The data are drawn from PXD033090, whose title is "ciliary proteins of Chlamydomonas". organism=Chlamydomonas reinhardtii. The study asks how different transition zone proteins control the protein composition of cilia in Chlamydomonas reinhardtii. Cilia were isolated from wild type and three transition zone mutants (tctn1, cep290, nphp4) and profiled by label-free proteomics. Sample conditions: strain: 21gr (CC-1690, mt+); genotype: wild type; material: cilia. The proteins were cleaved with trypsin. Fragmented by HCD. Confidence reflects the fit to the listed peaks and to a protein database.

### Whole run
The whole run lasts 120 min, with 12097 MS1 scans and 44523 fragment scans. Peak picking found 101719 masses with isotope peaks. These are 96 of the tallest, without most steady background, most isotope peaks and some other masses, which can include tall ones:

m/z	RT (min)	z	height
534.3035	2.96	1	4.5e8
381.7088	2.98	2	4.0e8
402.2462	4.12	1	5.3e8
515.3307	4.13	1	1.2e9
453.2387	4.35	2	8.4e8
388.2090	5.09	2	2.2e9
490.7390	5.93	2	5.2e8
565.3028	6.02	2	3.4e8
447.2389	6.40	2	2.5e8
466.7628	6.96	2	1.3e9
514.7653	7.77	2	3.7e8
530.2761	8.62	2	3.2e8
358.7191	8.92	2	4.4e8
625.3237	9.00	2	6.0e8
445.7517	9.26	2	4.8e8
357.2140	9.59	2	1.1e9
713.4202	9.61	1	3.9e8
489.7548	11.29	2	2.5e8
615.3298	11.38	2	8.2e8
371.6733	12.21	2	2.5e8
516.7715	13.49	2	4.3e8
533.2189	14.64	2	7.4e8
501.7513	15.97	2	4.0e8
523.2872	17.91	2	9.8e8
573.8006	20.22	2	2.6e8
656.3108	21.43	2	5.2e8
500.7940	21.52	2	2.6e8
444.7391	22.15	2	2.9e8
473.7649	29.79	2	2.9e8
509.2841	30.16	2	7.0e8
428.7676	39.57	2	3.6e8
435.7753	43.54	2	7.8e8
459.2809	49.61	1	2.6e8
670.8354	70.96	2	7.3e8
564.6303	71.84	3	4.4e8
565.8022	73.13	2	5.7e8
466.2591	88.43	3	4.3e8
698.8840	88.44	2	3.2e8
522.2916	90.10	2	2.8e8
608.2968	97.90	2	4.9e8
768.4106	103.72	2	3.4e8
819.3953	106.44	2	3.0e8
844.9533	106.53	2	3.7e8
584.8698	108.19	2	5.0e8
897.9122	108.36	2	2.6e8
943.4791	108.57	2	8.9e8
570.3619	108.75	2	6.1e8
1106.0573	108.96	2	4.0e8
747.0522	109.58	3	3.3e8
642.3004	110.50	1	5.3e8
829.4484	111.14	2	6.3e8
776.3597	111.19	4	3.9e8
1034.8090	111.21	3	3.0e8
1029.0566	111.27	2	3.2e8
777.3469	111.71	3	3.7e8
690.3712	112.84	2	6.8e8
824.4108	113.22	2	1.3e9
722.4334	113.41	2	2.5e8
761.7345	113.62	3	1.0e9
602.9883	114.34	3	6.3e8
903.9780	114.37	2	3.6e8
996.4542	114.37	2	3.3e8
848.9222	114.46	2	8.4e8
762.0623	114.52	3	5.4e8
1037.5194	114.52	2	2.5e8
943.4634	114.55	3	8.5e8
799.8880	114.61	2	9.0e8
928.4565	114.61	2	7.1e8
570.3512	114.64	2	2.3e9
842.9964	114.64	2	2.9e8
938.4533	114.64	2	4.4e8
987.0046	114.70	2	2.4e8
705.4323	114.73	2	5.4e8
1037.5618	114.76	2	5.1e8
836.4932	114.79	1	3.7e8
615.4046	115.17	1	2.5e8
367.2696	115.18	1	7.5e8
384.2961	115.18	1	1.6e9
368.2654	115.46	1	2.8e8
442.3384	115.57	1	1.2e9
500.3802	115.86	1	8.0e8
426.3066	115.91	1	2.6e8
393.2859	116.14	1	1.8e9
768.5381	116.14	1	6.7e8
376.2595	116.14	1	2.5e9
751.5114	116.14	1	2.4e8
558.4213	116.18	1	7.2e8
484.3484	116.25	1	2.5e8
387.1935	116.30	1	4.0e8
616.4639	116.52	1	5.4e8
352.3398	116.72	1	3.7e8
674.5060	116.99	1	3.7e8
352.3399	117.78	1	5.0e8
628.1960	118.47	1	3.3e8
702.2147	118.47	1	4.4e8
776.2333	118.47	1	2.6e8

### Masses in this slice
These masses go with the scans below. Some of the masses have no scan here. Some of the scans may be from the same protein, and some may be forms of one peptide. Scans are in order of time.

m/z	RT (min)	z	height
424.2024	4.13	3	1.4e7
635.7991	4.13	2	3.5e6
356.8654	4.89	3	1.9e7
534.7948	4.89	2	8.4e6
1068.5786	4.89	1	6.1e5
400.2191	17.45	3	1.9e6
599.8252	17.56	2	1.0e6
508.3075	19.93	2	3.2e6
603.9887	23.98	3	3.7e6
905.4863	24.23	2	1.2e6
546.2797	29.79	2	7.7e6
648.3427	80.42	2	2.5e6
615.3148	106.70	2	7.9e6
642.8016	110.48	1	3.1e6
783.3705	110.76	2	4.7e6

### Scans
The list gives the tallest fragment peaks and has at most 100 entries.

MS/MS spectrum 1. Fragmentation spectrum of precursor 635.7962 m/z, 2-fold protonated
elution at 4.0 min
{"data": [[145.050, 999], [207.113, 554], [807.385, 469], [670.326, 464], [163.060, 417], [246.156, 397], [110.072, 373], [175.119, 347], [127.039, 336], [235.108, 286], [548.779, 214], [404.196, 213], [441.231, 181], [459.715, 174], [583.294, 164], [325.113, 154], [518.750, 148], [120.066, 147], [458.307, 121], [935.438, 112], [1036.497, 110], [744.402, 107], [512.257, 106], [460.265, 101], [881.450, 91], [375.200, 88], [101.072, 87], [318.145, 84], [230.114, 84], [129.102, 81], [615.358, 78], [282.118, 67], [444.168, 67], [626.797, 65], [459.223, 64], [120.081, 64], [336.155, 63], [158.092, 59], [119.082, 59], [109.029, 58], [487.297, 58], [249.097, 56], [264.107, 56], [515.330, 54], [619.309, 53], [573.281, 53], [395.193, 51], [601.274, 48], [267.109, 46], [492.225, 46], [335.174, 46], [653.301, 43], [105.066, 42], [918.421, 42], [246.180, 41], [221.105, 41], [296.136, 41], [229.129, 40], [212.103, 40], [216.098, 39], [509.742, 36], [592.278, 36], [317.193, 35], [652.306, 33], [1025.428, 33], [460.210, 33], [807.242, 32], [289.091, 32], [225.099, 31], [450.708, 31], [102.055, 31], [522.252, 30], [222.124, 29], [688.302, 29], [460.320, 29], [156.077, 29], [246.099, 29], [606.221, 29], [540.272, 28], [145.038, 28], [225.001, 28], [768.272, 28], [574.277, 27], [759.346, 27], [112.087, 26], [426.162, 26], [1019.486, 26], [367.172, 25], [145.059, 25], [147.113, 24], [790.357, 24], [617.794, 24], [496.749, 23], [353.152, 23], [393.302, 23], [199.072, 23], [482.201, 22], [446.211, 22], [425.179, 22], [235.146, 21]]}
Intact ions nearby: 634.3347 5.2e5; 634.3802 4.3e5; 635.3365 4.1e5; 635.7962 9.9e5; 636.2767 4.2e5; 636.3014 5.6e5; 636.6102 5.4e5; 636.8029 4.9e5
Peak labels:
* 175.119 = y1 +R
* 246.156 = y2 +A
* 375.200 = y3 +E
* 512.257 = y4 +H
* 583.294 = y5 +A
* 670.326 = y6 +S
* 807.385 = y7 +H
* 404.196 = y7 2+
* 935.438 = y8 +Q
* 1036.497 = y9 +T
* 518.750 = y9 2+
* 592.278 = y10 2+ +F
* 235.108 = b2 +SF
* 336.155 = b3 +T
* 601.274 = b5 +QH
* 688.302 = b6 +S
* 759.346 = b7 +A
* 158.092 = y1-NH3
* 229.129 = y2-NH3
* 653.301 = y6-NH3
* 790.357 = y7-NH3
* 395.193 = y7-H2O 2+
* 918.421 = y8-NH3
* 459.223 = y8-H2O 2+
* 459.715 = y8-NH3 2+
* 509.742 = y9-H2O 2+
* 318.145 = b3-H2O
* 207.113 = a2
* 573.281 = a5
* 626.797 = prec-H2O 2+
* 212.103 = TQ-H2O internal
* 225.099 = HS internal
* 230.114 = TQ internal
* 249.097 = HE-H2O internal
* 267.109 = HE internal
* 296.136 = HSA internal
* 367.172 = TQH internal
* 425.179 = SAHE internal
* 101.072 = imm(Q)
* 102.055 = imm(E)
* 110.072 = imm(H)
* 112.087 = imm(R-NH3)
* 120.081 = imm(F)
Best match: SFTQHSAHEAR (confidence 0.90)
Source protein: Dynein regulatory complex subunit 7 (CHLRE_14g612700v5, A0A2K3CXC4)

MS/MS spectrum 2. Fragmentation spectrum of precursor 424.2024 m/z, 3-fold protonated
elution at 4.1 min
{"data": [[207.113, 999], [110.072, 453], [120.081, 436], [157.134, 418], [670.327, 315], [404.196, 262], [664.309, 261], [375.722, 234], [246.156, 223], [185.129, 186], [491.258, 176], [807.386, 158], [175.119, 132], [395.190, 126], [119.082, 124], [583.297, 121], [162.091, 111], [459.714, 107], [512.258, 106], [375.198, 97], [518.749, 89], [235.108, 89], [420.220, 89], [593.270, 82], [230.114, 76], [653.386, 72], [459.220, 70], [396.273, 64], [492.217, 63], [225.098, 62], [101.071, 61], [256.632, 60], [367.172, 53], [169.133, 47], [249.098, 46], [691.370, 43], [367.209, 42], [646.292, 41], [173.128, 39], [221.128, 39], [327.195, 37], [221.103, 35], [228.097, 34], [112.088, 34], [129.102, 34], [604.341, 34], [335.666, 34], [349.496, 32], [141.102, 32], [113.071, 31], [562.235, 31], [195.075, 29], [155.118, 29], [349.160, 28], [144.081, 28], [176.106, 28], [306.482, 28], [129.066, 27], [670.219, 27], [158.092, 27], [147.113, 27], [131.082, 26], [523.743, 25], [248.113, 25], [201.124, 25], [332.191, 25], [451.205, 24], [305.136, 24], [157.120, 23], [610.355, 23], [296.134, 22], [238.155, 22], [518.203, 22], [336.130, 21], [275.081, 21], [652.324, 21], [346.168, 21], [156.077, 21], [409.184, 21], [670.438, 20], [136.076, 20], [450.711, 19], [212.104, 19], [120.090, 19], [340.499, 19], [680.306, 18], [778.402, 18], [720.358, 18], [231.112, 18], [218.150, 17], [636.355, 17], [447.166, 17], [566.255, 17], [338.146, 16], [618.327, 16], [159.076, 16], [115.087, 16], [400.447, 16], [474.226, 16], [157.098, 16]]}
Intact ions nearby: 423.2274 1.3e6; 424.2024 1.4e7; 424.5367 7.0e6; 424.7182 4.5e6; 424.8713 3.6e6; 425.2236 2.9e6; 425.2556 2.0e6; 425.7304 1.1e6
The same neutral mass as scan 1, in a different charge state and at about the same time. Recurring here: scan 1's y2, y3, y4, y5, y6, y7, y7 2+ and y9 2+.
Peak labels:
* 175.119 = y1 +R
* 246.156 = y2 +A
* 375.198 = y3 +E
* 512.258 = y4 +H
* 256.632 = y4 2+
* 583.297 = y5 +A
* 670.327 = y6 +S
* 335.666 = y6 2+
* 807.386 = y7 +H
* 404.196 = y7 2+
* 518.749 = y9 2+ +TQ
* 346.168 = y9 3+
* 235.108 = b2 +SF
* 158.092 = y1-NH3
* 395.190 = y7-H2O 2+
* 459.220 = y8-H2O 2+
* 459.714 = y8-NH3 2+
* 207.113 = a2
* 131.082 = SA-CO internal
* 159.076 = SA internal
* 212.104 = TQ-H2O internal
* 225.098 = HS internal
* 230.114 = TQ internal
* 296.134 = HSA internal
* 338.146 = AHE internal
* 349.160 = TQH-H2O internal
* 367.172 = TQH internal
* 409.184 = AHEA internal
* 101.071 = imm(Q)
* 110.072 = imm(H)
* 112.088 = imm(R-NH3)
* 120.081 = imm(F)
Best match: SFTQHSAHEAR (confidence 0.99)
Source protein: Dynein regulatory complex subunit 7 (CHLRE_14g612700v5, A0A2K3CXC4)

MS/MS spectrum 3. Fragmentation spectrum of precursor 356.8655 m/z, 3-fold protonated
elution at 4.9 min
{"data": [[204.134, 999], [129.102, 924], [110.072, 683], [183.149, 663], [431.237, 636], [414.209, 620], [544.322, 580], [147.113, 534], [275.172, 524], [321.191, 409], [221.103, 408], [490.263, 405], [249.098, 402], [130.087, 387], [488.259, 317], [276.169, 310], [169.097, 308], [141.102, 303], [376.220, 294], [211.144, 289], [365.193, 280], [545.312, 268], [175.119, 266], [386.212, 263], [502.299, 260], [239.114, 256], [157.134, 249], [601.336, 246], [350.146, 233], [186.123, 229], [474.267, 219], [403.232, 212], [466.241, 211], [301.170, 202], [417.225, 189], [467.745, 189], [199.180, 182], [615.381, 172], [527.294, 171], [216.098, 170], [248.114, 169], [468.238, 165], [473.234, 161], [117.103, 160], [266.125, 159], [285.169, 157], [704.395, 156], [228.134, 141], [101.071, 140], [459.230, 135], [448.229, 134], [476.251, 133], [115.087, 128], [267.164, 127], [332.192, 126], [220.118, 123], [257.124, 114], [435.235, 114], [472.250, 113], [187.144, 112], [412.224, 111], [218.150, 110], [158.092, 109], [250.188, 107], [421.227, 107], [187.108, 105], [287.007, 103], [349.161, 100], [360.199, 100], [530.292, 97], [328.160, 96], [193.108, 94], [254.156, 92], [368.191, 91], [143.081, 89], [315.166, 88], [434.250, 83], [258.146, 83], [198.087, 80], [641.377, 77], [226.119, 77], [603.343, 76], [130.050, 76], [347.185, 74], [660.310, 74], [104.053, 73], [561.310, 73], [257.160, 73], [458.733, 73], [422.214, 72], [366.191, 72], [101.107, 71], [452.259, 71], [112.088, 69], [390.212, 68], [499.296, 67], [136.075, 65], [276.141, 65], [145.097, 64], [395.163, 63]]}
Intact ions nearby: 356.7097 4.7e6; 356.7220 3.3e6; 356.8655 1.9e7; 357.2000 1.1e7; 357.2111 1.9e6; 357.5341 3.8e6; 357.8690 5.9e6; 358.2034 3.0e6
Peak labels:
* 147.113 = y1 +K
* 204.134 = y2 +G
* 275.172 = y3 +A
* 376.220 = y4 +T
* 490.263 = y5 +N
* 603.343 = y6 +I
* 704.395 = y7 +T
* 421.227 = y8 2+ +H
* 228.134 = b2 +VQ
* 365.193 = b3 +H
* 466.241 = b4 +T
* 347.185 = b6 2+ +IN
* 129.102 = y1-H2O
* 130.087 = y1-NH3
* 186.123 = y2-H2O
* 187.108 = y2-NH3
* 257.160 = y3-H2O
* 258.146 = y3-NH3
* 472.250 = y5-H2O
* 473.234 = y5-NH3
* 412.224 = y8-H2O 2+
* 476.251 = y9-H2O 2+
* 448.229 = b4-H2O
* 561.310 = b5-H2O
* 101.071 = imm(Q)
* 101.107 = imm(K)
* 110.072 = imm(H)
Best match: VQHTINTAGK (confidence 0.99)
Source protein: Dynein regulatory complex subunit 7 (CHLRE_14g612700v5, A0A2K3CXC4)

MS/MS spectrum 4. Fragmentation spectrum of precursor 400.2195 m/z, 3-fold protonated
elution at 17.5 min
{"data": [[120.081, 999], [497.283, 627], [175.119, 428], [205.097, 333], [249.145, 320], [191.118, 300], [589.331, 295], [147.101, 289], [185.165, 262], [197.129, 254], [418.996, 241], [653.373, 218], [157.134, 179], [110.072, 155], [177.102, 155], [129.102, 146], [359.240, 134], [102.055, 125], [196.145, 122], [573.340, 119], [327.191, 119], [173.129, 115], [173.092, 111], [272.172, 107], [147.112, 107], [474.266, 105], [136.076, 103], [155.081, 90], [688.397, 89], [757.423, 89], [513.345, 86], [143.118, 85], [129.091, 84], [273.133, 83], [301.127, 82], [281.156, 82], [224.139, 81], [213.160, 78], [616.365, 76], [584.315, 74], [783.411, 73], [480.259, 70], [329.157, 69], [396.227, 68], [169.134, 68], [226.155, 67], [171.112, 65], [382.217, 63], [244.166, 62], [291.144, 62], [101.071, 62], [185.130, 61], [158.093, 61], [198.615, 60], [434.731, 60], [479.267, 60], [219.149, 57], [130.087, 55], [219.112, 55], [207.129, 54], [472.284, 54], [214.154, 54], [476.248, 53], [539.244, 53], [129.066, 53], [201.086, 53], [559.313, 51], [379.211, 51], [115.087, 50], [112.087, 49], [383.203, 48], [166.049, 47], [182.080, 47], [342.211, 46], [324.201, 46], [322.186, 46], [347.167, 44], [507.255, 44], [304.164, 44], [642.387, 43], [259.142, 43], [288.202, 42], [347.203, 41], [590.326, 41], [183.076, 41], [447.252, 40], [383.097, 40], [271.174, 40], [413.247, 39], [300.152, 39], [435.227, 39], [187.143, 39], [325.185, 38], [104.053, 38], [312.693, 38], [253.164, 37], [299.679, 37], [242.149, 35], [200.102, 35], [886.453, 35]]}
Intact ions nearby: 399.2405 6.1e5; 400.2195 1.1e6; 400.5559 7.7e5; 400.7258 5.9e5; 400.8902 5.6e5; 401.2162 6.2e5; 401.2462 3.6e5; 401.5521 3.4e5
Peak labels:
* 147.112 = y1 +K
* 244.166 = y2 +P
* 513.345 = y4 +LR
* 642.387 = y5 +E
* 757.423 = y6 +D
* 379.211 = y6 2+
* 886.453 = y7 +E
* 242.149 = b2 +QL
* 129.102 = y1-H2O
* 130.087 = y1-NH3
* 226.155 = y2-H2O
* 312.693 = y5-H2O 2+
* 434.731 = y7-H2O 2+
* 435.227 = y7-NH3 2+
* 224.139 = b2-H2O
* 539.244 = b5-H2O
* 101.071 = a1
* 214.154 = a2
* 102.055 = imm(E)
* 112.087 = imm(R-NH3)
Best match: QLAEDELRPK (confidence 0.90)
Source protein: Dynein regulatory complex subunit 7 (CHLRE_14g612700v5, A0A2K3CXC4)

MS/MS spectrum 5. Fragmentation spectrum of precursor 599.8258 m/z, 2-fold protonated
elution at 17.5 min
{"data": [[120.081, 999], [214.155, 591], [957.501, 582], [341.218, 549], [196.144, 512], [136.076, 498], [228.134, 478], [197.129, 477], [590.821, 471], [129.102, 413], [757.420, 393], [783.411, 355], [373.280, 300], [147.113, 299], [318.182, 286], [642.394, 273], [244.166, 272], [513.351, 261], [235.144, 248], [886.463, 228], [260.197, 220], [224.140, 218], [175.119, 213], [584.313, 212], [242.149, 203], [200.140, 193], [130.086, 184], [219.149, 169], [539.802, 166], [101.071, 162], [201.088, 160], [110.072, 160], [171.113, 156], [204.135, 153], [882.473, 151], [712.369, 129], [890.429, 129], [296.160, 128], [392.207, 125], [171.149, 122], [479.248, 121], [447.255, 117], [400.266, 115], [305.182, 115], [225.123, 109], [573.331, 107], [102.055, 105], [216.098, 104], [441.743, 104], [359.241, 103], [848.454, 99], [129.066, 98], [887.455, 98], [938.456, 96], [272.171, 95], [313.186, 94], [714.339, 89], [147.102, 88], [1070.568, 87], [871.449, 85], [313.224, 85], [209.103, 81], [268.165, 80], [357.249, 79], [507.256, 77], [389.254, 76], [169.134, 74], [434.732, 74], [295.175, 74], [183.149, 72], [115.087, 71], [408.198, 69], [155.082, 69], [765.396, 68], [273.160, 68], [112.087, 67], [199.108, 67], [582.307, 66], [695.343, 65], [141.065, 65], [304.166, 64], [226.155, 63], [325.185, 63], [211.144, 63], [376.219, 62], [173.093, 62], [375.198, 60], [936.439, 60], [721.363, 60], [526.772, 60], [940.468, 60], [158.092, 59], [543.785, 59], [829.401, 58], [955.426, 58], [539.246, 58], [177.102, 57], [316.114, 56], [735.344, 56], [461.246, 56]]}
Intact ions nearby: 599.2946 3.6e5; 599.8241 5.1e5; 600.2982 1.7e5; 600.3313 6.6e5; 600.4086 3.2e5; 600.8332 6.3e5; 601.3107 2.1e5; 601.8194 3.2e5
The same neutral mass as scan 4, at another charge and at about the same time. Shared peaks include that scan's b2, y1, y2, y4, y5, y6 and y7.
Peak labels:
* 147.113 = y1 +K
* 244.166 = y2 +P
* 400.266 = y3 +R
* 513.351 = y4 +L
* 642.394 = y5 +E
* 757.420 = y6 +D
* 886.463 = y7 +E
* 957.501 = y8 +A
* 242.149 = b2 +QL
* 313.186 = b3 +A
* 526.772 = b9 2+
* 129.102 = y1-H2O
* 130.086 = y1-NH3
* 226.155 = y2-H2O
* 434.732 = y7-H2O 2+
* 940.468 = y8-NH3
* 224.140 = b2-H2O
* 225.123 = b2-NH3
* 295.175 = b3-H2O
* 296.160 = b3-NH3
* 539.246 = b5-H2O
* 938.456 = b8-NH3
* 101.071 = a1
* 214.155 = a2
* 590.821 = prec-H2O 2+
* 316.114 = AED internal
* 102.055 = imm(E)
* 112.087 = imm(R-NH3)
Best match: QLAEDELRPK (confidence 0.99)
Source protein: Dynein regulatory complex subunit 7 (CHLRE_14g612700v5, A0A2K3CXC4)

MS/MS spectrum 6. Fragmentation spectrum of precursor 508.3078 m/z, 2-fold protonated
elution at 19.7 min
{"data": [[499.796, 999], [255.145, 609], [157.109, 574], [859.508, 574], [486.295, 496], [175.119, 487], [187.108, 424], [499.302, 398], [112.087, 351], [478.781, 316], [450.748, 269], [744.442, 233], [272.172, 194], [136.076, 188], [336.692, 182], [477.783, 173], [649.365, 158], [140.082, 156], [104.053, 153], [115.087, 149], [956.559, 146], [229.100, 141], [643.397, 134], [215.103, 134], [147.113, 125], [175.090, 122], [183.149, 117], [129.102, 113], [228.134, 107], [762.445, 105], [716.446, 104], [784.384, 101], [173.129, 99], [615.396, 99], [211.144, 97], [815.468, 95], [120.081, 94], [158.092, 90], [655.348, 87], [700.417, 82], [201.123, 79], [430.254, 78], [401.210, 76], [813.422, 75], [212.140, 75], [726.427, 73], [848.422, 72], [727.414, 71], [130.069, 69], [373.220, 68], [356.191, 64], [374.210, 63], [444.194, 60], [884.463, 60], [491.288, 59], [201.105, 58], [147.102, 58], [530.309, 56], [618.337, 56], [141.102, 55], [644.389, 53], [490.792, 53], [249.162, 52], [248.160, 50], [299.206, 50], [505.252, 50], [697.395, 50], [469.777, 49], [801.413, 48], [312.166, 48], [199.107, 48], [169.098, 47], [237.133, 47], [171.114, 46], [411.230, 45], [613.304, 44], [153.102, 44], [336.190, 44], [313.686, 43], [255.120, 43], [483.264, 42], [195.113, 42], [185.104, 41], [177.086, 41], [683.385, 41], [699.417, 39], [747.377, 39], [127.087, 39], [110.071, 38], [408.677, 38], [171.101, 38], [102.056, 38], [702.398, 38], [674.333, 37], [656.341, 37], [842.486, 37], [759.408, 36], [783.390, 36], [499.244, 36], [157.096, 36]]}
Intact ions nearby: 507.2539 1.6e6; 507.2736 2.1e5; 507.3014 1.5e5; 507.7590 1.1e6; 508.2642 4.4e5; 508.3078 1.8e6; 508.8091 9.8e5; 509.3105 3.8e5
Peak labels:
* 175.119 = y1 +R
* 272.172 = y2 +P
* 373.220 = y3 +T
* 486.295 = y4 +L
* 649.365 = y5 +Y
* 762.445 = y6 +L
* 859.508 = y7 +P
* 430.254 = y7 2+
* 530.309 = b4
* 643.397 = b5 +L
* 744.442 = b6 +T
* 157.109 = y1-H2O
* 158.092 = y1-NH3
* 255.145 = y2-NH3
* 356.191 = y3-NH3
* 842.486 = y7-NH3
* 237.133 = b2-NH3
* 313.686 = b5-NH3 2+
* 726.427 = b6-H2O
* 727.414 = b6-NH3
* 615.396 = a5
* 716.446 = a6
* 499.302 = prec-H2O 2+
* 499.796 = prec-NH3 2+
* 171.114 = TP-CO internal
* 183.149 = PL-CO internal
* 199.107 = TP internal
* 211.144 = PL internal
* 374.210 = PLY internal
* 491.288 = LYLT internal
* 112.087 = imm(R-NH3)
* 136.076 = imm(Y)
Best match: RPLYLTPR (confidence 0.99)
Source protein: Dynein regulatory complex subunit 7 (CHLRE_14g612700v5, A0A2K3CXC4)

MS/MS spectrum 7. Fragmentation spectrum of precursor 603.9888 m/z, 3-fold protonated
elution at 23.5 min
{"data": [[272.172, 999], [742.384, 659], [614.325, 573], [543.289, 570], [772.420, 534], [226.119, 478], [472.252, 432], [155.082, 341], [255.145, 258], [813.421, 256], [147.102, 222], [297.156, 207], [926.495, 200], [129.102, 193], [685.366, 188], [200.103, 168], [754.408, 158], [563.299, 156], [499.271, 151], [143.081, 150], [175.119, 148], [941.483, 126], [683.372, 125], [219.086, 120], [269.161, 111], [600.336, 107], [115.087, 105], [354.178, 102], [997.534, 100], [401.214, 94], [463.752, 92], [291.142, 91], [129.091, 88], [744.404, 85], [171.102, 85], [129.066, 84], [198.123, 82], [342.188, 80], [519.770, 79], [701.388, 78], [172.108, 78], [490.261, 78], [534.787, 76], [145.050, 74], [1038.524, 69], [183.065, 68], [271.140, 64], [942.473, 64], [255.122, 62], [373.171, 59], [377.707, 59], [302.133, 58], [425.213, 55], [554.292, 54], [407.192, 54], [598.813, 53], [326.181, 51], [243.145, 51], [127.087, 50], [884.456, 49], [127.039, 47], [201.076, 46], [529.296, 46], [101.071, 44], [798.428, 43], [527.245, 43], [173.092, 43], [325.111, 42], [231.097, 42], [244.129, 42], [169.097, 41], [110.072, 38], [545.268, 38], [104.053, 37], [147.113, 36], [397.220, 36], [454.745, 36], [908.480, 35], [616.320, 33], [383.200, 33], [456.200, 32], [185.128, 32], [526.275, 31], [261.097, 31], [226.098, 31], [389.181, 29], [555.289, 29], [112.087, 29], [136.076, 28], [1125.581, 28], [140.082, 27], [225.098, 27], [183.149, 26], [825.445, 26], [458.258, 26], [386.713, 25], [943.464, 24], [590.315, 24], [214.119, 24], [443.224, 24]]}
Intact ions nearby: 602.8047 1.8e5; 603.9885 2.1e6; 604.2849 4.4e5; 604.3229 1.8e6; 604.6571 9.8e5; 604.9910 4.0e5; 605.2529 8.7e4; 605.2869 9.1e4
Peak labels:
* 175.119 = y1 +R
* 272.172 = y2 +P
* 401.214 = y3 +E
* 472.252 = y4 +A
* 543.289 = y5 +A
* 614.325 = y6 +A
* 685.366 = y7 +A
* 742.384 = y8 +G
* 813.421 = y9 +A
* 884.456 = y10 +A
* 941.483 = y11 +G
* 1038.524 = y12 +P
* 519.770 = y12 2+
* 555.289 = y13 2+ +A
* 458.258 = b4
* 529.296 = b5 +A
* 600.336 = b6 +A
* 701.388 = b7 +T
* 772.420 = b8 +A
* 386.713 = b8 2+
* 926.495 = b10 +PG
* 463.752 = b10 2+
* 997.534 = b11 +A
* 499.271 = b11 2+
* 534.787 = b12 2+ +A
* 1125.581 = b13 +G
* 563.299 = b13 2+
* 598.813 = b14 2+ +A
* 255.145 = y2-NH3
* 383.200 = y3-H2O
* 683.372 = b7-H2O
* 342.188 = b7-H2O 2+
* 754.408 = b8-H2O
* 377.707 = b8-H2O 2+
* 908.480 = b10-H2O
* 454.745 = b10-H2O 2+
* 490.261 = b11-H2O 2+
* 526.275 = b12-NH3 2+
* 554.292 = b13-H2O 2+
* 101.071 = GA-CO internal
* 115.087 = AA-CO internal
* 127.087 = PG-CO internal
* 129.066 = GA internal
* 143.081 = AA internal
* 155.082 = PG internal
* 169.097 = AP internal
* 173.092 = AT internal
* 200.103 = GAA internal
* 214.119 = AAA internal
* 226.119 = APG internal
* 231.097 = TE internal
* 244.129 = AAT internal
* 271.140 = AAGA internal
* 297.156 = APGA internal
* 302.133 = TEA internal
* 354.178 = PGAAG internal
* 373.171 = TEAA internal
* 425.213 = PGAAGA internal
* 112.087 = imm(R-NH3)
Best match: KVTEAATAPGAAGAAAAEPR (confidence 0.99)
Source protein: Dynein regulatory complex subunit 7 (CHLRE_14g612700v5, A0A2K3CXC4)

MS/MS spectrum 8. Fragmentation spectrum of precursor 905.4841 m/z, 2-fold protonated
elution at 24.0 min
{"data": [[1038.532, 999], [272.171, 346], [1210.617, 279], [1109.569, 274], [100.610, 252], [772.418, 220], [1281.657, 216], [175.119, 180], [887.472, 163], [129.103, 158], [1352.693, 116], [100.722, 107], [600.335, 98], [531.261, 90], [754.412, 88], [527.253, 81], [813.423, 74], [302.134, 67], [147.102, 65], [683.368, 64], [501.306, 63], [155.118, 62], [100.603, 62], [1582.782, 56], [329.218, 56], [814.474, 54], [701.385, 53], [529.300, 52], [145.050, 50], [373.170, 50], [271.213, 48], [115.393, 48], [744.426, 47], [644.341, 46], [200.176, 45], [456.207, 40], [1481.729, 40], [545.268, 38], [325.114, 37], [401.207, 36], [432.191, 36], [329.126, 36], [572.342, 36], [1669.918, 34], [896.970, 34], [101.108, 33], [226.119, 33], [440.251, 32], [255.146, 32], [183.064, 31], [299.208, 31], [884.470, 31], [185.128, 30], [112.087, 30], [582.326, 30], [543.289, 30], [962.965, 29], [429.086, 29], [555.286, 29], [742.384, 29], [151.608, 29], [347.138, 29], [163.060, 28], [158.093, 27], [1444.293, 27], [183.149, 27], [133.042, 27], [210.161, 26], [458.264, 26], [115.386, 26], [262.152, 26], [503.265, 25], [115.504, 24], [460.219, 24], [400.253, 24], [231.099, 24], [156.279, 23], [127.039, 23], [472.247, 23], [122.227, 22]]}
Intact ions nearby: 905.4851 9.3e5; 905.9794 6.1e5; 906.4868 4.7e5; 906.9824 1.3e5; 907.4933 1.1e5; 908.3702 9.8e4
Same neutral mass as scan 7, at another charge. Recurring here: scan 7's y1, y2, y4, y5, y8, y9, y12 and y13 2+.
Peak labels:
* 175.119 = y1 +R
* 272.171 = y2 +P
* 472.247 = y4 +AE
* 543.289 = y5 +A
* 742.384 = y8 +GAA
* 813.423 = y9 +A
* 1038.532 = y12 +PGA
* 1109.569 = y13 +A
* 555.286 = y13 2+
* 1210.617 = y14 +T
* 1281.657 = y15 +A
* 1352.693 = y16 +A
* 1481.729 = y17 +E
* 1582.782 = y18 +T
* 329.218 = b3 +KVT
* 458.264 = b4 +E
* 529.300 = b5 +A
* 600.335 = b6 +A
* 701.385 = b7 +T
* 772.418 = b8 +A
* 158.093 = y1-NH3
* 255.146 = y2-NH3
* 210.161 = b2-H2O
* 440.251 = b4-H2O
* 582.326 = b6-H2O
* 683.368 = b7-H2O
* 754.412 = b8-H2O
* 101.108 = a1
* 200.176 = a2
* 501.306 = a5
* 572.342 = a6
* 744.426 = a8
* 896.970 = prec-NH3 2+
* 226.119 = APG internal
* 231.099 = TE internal
* 302.134 = TEA internal
* 373.170 = TEAA internal
* 112.087 = imm(R-NH3)
Best match: KVTEAATAPGAAGAAAAEPR (confidence 0.90)
Source protein: Dynein regulatory complex subunit 7 (CHLRE_14g612700v5, A0A2K3CXC4)

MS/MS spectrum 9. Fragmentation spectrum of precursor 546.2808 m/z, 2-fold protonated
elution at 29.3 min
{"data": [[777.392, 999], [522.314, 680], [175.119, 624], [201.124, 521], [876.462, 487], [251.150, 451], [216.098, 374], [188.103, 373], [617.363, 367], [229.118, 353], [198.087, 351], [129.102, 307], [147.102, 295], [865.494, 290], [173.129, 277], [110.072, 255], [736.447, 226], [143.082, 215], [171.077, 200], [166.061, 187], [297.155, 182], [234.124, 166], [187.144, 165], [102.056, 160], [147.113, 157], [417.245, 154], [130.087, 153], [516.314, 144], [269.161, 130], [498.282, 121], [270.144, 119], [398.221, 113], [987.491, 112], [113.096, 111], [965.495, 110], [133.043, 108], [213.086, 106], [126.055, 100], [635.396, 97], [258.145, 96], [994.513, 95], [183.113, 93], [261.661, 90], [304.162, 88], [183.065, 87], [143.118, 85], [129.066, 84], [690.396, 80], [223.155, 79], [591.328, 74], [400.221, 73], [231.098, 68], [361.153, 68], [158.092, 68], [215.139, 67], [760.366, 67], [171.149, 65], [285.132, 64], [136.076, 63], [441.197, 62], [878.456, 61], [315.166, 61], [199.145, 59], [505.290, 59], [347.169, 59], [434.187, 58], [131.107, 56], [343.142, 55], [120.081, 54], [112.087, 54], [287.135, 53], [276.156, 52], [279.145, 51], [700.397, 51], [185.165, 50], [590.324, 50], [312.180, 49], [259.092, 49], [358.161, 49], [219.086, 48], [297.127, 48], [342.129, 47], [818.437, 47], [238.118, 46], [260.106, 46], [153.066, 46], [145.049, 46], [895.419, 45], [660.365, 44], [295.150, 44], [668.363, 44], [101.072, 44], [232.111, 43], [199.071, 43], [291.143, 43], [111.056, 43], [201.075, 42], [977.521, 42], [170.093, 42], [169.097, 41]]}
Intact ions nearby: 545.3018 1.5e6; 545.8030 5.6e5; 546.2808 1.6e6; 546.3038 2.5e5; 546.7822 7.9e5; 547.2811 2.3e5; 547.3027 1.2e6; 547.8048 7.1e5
Peak labels:
* 175.119 = y1 +R
* 304.162 = y2 +E
* 417.245 = y3 +L
* 516.314 = y4 +V
* 617.363 = y5 +T
* 777.392 = y6 +C[+57.0215]
* 876.462 = y7 +V
* 216.098 = b2 +NT
* 315.166 = b3 +V
* 158.092 = y1-NH3
* 287.135 = y2-NH3
* 400.221 = y3-NH3
* 760.366 = y6-NH3
* 198.087 = b2-H2O
* 199.071 = b2-NH3
* 297.155 = b3-H2O
* 188.103 = a2
* 343.142 = TVC[+57.0215]-H2O internal
* 361.153 = TVC[+57.0215] internal
* 102.056 = imm(E)
* 112.087 = imm(R-NH3)
* 133.043 = imm(C(cam))
Best match: NTVC[+57.0215]TVLER (confidence 0.99)
Source protein: Dynein regulatory complex subunit 7 (CHLRE_14g612700v5, A0A2K3CXC4)

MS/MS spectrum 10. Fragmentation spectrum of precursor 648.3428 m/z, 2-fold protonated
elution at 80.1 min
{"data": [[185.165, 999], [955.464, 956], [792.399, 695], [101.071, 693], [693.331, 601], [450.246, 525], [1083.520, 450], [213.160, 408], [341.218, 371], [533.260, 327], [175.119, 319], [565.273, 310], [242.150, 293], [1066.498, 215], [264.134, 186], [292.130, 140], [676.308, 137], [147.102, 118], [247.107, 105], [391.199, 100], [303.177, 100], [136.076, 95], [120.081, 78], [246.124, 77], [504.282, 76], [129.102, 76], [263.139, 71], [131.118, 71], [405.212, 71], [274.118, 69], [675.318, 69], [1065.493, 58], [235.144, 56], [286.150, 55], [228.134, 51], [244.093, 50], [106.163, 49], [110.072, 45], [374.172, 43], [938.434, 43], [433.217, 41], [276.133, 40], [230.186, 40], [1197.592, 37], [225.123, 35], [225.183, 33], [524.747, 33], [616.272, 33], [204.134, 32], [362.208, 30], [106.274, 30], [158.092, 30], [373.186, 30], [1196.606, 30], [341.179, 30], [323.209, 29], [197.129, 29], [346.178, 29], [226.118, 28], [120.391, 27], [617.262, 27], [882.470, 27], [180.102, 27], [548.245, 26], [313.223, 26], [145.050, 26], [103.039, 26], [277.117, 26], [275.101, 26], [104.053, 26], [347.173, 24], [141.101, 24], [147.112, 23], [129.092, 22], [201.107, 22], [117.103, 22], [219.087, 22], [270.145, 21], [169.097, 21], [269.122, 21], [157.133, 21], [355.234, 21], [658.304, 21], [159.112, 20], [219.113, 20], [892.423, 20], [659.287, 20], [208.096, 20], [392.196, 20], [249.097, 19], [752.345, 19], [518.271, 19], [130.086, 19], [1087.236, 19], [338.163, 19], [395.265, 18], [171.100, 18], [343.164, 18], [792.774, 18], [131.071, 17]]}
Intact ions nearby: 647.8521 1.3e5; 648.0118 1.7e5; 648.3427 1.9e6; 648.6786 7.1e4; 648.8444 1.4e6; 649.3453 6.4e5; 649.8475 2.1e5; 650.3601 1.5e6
Peak labels:
* 175.119 = y1 +R
* 303.177 = y2 +Q
* 450.246 = y3 +F
* 565.273 = y4 +D
* 693.331 = y5 +Q
* 347.173 = y5 2+
* 792.399 = y6 +V
* 955.464 = y7 +Y
* 1083.520 = y8 +Q
* 1196.606 = y9 +L
* 213.160 = b2 +VL
* 341.218 = b3 +Q
* 504.282 = b4 +Y
* 158.092 = y1-NH3
* 286.150 = y2-NH3
* 433.217 = y3-NH3
* 548.245 = y4-NH3
* 675.318 = y5-H2O
* 676.308 = y5-NH3
* 338.163 = y5-H2O 2+
* 938.434 = y7-NH3
* 1066.498 = y8-NH3
* 533.260 = y8-H2O 2+
* 323.209 = b3-H2O
* 185.165 = a2
* 313.223 = a3
* 228.134 = VQ internal
* 235.144 = YV-CO internal
* 242.150 = LQ internal
* 244.093 = QD internal
* 263.139 = YV internal
* 264.134 = QY-CO internal
* 276.133 = FQ internal
* 292.130 = QY internal
* 343.164 = VQD internal
* 391.199 = QYV internal
* 405.212 = LQY internal
* 101.071 = imm(Q)
* 120.081 = imm(F)
* 136.076 = imm(Y)
Best match: VLQYVQDFQR (confidence 0.99)
Source protein: Dynein regulatory complex subunit 7 (CHLRE_14g612700v5, A0A2K3CXC4)

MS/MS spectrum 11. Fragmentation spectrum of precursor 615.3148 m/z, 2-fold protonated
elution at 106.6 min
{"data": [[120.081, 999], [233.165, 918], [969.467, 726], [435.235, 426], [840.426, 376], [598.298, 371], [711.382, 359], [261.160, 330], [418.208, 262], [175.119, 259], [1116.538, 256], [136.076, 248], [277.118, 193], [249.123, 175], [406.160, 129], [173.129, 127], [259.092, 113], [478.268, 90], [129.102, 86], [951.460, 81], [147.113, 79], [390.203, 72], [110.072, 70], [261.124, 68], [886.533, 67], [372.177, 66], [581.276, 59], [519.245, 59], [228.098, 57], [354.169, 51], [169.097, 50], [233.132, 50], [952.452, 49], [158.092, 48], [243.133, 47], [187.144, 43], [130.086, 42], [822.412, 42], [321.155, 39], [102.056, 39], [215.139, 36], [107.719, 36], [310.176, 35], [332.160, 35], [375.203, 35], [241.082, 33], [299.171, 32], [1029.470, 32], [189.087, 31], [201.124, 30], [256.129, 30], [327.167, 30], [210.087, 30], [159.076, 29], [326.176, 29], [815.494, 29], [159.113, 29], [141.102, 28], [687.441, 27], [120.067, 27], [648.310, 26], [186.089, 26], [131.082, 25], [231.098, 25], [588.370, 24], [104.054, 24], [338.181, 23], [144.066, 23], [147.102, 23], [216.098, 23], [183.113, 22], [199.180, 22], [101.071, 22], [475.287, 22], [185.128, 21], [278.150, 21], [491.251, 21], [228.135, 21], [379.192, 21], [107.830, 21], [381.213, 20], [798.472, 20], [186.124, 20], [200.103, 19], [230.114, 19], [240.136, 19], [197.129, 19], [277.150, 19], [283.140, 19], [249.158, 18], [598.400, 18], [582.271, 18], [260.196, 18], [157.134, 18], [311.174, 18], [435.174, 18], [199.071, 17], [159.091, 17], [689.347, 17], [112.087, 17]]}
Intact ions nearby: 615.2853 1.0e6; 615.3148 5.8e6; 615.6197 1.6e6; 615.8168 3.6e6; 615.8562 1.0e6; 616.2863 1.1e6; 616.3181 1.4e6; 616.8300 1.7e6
Peak labels:
* 175.119 = y1 +R
* 338.181 = y2 +Y
* 435.235 = y3 +P
* 598.298 = y4 +Y
* 711.382 = y5 +L
* 840.426 = y6 +E
* 969.467 = y7 +E
* 1116.538 = y8 +F
* 261.160 = b2 +IF
* 390.203 = b3 +E
* 519.245 = b4 +E
* 158.092 = y1-NH3
* 321.155 = y2-NH3
* 418.208 = y3-NH3
* 581.276 = y4-NH3
* 822.412 = y6-H2O
* 951.460 = y7-H2O
* 233.165 = a2
* 491.251 = a4
* 215.139 = EL-CO internal
* 231.098 = EE-CO internal
* 241.082 = EE-H2O internal
* 243.133 = EL internal
* 249.123 = FE-CO internal
* 259.092 = EE internal
* 261.124 = YP internal
* 277.118 = FE internal
* 372.177 = EEL internal
* 406.160 = FEE internal
* 102.056 = imm(E)
* 112.087 = imm(R-NH3)
* 120.081 = imm(F)
* 136.076 = imm(Y)
Best match: IFEELYPYR (confidence 0.99)
Source protein: Dynein regulatory complex subunit 7 (CHLRE_14g612700v5, A0A2K3CXC4)

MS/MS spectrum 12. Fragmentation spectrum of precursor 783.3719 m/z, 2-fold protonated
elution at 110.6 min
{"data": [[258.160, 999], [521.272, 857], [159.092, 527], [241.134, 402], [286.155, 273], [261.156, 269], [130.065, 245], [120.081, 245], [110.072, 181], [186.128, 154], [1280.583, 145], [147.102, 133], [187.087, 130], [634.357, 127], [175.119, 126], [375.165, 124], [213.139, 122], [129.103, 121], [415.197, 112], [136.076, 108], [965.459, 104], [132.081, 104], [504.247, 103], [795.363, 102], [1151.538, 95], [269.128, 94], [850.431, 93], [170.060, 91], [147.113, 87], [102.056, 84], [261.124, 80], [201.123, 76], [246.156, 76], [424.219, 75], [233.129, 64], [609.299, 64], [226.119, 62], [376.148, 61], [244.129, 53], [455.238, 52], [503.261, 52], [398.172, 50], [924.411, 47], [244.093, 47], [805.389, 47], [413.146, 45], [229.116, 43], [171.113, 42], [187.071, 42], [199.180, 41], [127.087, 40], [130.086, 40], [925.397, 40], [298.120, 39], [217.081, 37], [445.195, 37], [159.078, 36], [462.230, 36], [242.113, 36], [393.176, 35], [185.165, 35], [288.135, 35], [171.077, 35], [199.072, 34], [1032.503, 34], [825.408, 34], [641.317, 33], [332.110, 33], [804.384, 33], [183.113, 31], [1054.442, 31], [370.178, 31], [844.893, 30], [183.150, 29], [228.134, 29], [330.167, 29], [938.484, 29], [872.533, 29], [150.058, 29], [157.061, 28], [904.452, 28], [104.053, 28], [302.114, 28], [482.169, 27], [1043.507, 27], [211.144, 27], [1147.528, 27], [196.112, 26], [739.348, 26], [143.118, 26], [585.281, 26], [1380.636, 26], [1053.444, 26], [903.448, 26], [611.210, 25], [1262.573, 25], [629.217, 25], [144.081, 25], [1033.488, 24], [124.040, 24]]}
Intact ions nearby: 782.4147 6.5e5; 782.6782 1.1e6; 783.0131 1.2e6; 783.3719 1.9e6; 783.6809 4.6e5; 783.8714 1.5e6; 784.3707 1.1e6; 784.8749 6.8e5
Peak labels:
* 147.113 = y1 +K
* 261.156 = y2 +N
* 424.219 = y3 +Y
* 521.272 = y4 +P
* 634.357 = y5 +L
* 850.431 = y7 +SE
* 965.459 = y8 +D
* 1151.538 = y9 +W
* 1280.583 = y10 +E
* 286.155 = b2 +WV
* 415.197 = b3 +E
* 129.103 = y1-H2O
* 130.086 = y1-NH3
* 244.129 = y2-NH3
* 503.261 = y4-H2O
* 504.247 = y4-NH3
* 1262.573 = y10-H2O
* 258.160 = a2
* 183.150 = LP-CO internal
* 199.072 = SE-H2O internal
* 201.123 = VE-CO internal
* 211.144 = LP internal
* 217.081 = SE internal
* 229.116 = VE internal
* 233.129 = PY-CO internal
* 261.124 = PY internal
* 302.114 = WD internal
* 330.167 = SEL internal
* 332.110 = DSE internal
* 375.165 = PYN internal
* 445.195 = DSEL internal
* 102.056 = imm(E)
* 136.076 = imm(Y)
* 159.092 = imm(W)
Best match: WVEWDSELPYNK (confidence 0.99)
Source protein: Dynein regulatory complex subunit 7 (CHLRE_14g612700v5, A0A2K3CXC4)

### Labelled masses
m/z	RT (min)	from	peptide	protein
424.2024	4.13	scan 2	SFTQHSAHEAR	Dynein regulatory complex subunit 7 (A0A2K3CXC4)
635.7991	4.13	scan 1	SFTQHSAHEAR	Dynein regulatory complex subunit 7 (A0A2K3CXC4)
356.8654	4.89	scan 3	VQHTINTAGK	Dynein regulatory complex subunit 7 (A0A2K3CXC4)
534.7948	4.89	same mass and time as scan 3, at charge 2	VQHTINTAGK	Dynein regulatory complex subunit 7 (A0A2K3CXC4)
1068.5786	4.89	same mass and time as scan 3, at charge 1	VQHTINTAGK	Dynein regulatory complex subunit 7 (A0A2K3CXC4)
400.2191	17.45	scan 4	QLAEDELRPK	Dynein regulatory complex subunit 7 (A0A2K3CXC4)
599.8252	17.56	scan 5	QLAEDELRPK	Dynein regulatory complex subunit 7 (A0A2K3CXC4)
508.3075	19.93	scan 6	RPLYLTPR	Dynein regulatory complex subunit 7 (A0A2K3CXC4)
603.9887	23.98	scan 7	KVTEAATAPGAAGAAAAEPR	Dynein regulatory complex subunit 7 (A0A2K3CXC4)
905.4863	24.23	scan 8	KVTEAATAPGAAGAAAAEPR	Dynein regulatory complex subunit 7 (A0A2K3CXC4)
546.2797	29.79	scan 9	NTVC[+57.0215]TVLER	Dynein regulatory complex subunit 7 (A0A2K3CXC4)
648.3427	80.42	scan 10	VLQYVQDFQR	Dynein regulatory complex subunit 7 (A0A2K3CXC4)
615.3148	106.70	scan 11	IFEELYPYR	Dynein regulatory complex subunit 7 (A0A2K3CXC4)
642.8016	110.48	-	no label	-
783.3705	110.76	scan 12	WVEWDSELPYNK	Dynein regulatory complex subunit 7 (A0A2K3CXC4)

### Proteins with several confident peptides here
- Scans 1, 2, 3, 4, 5, 6, 7, 8, 9, 10, 11 and 12: 9 peptides of Dynein regulatory complex subunit 7 (CHLRE_14g612700v5, A0A2K3CXC4). These scans cover residues 551-562, 613-622, 629-638, 642-679, 781-789 and 819-838 of its 1598 residues.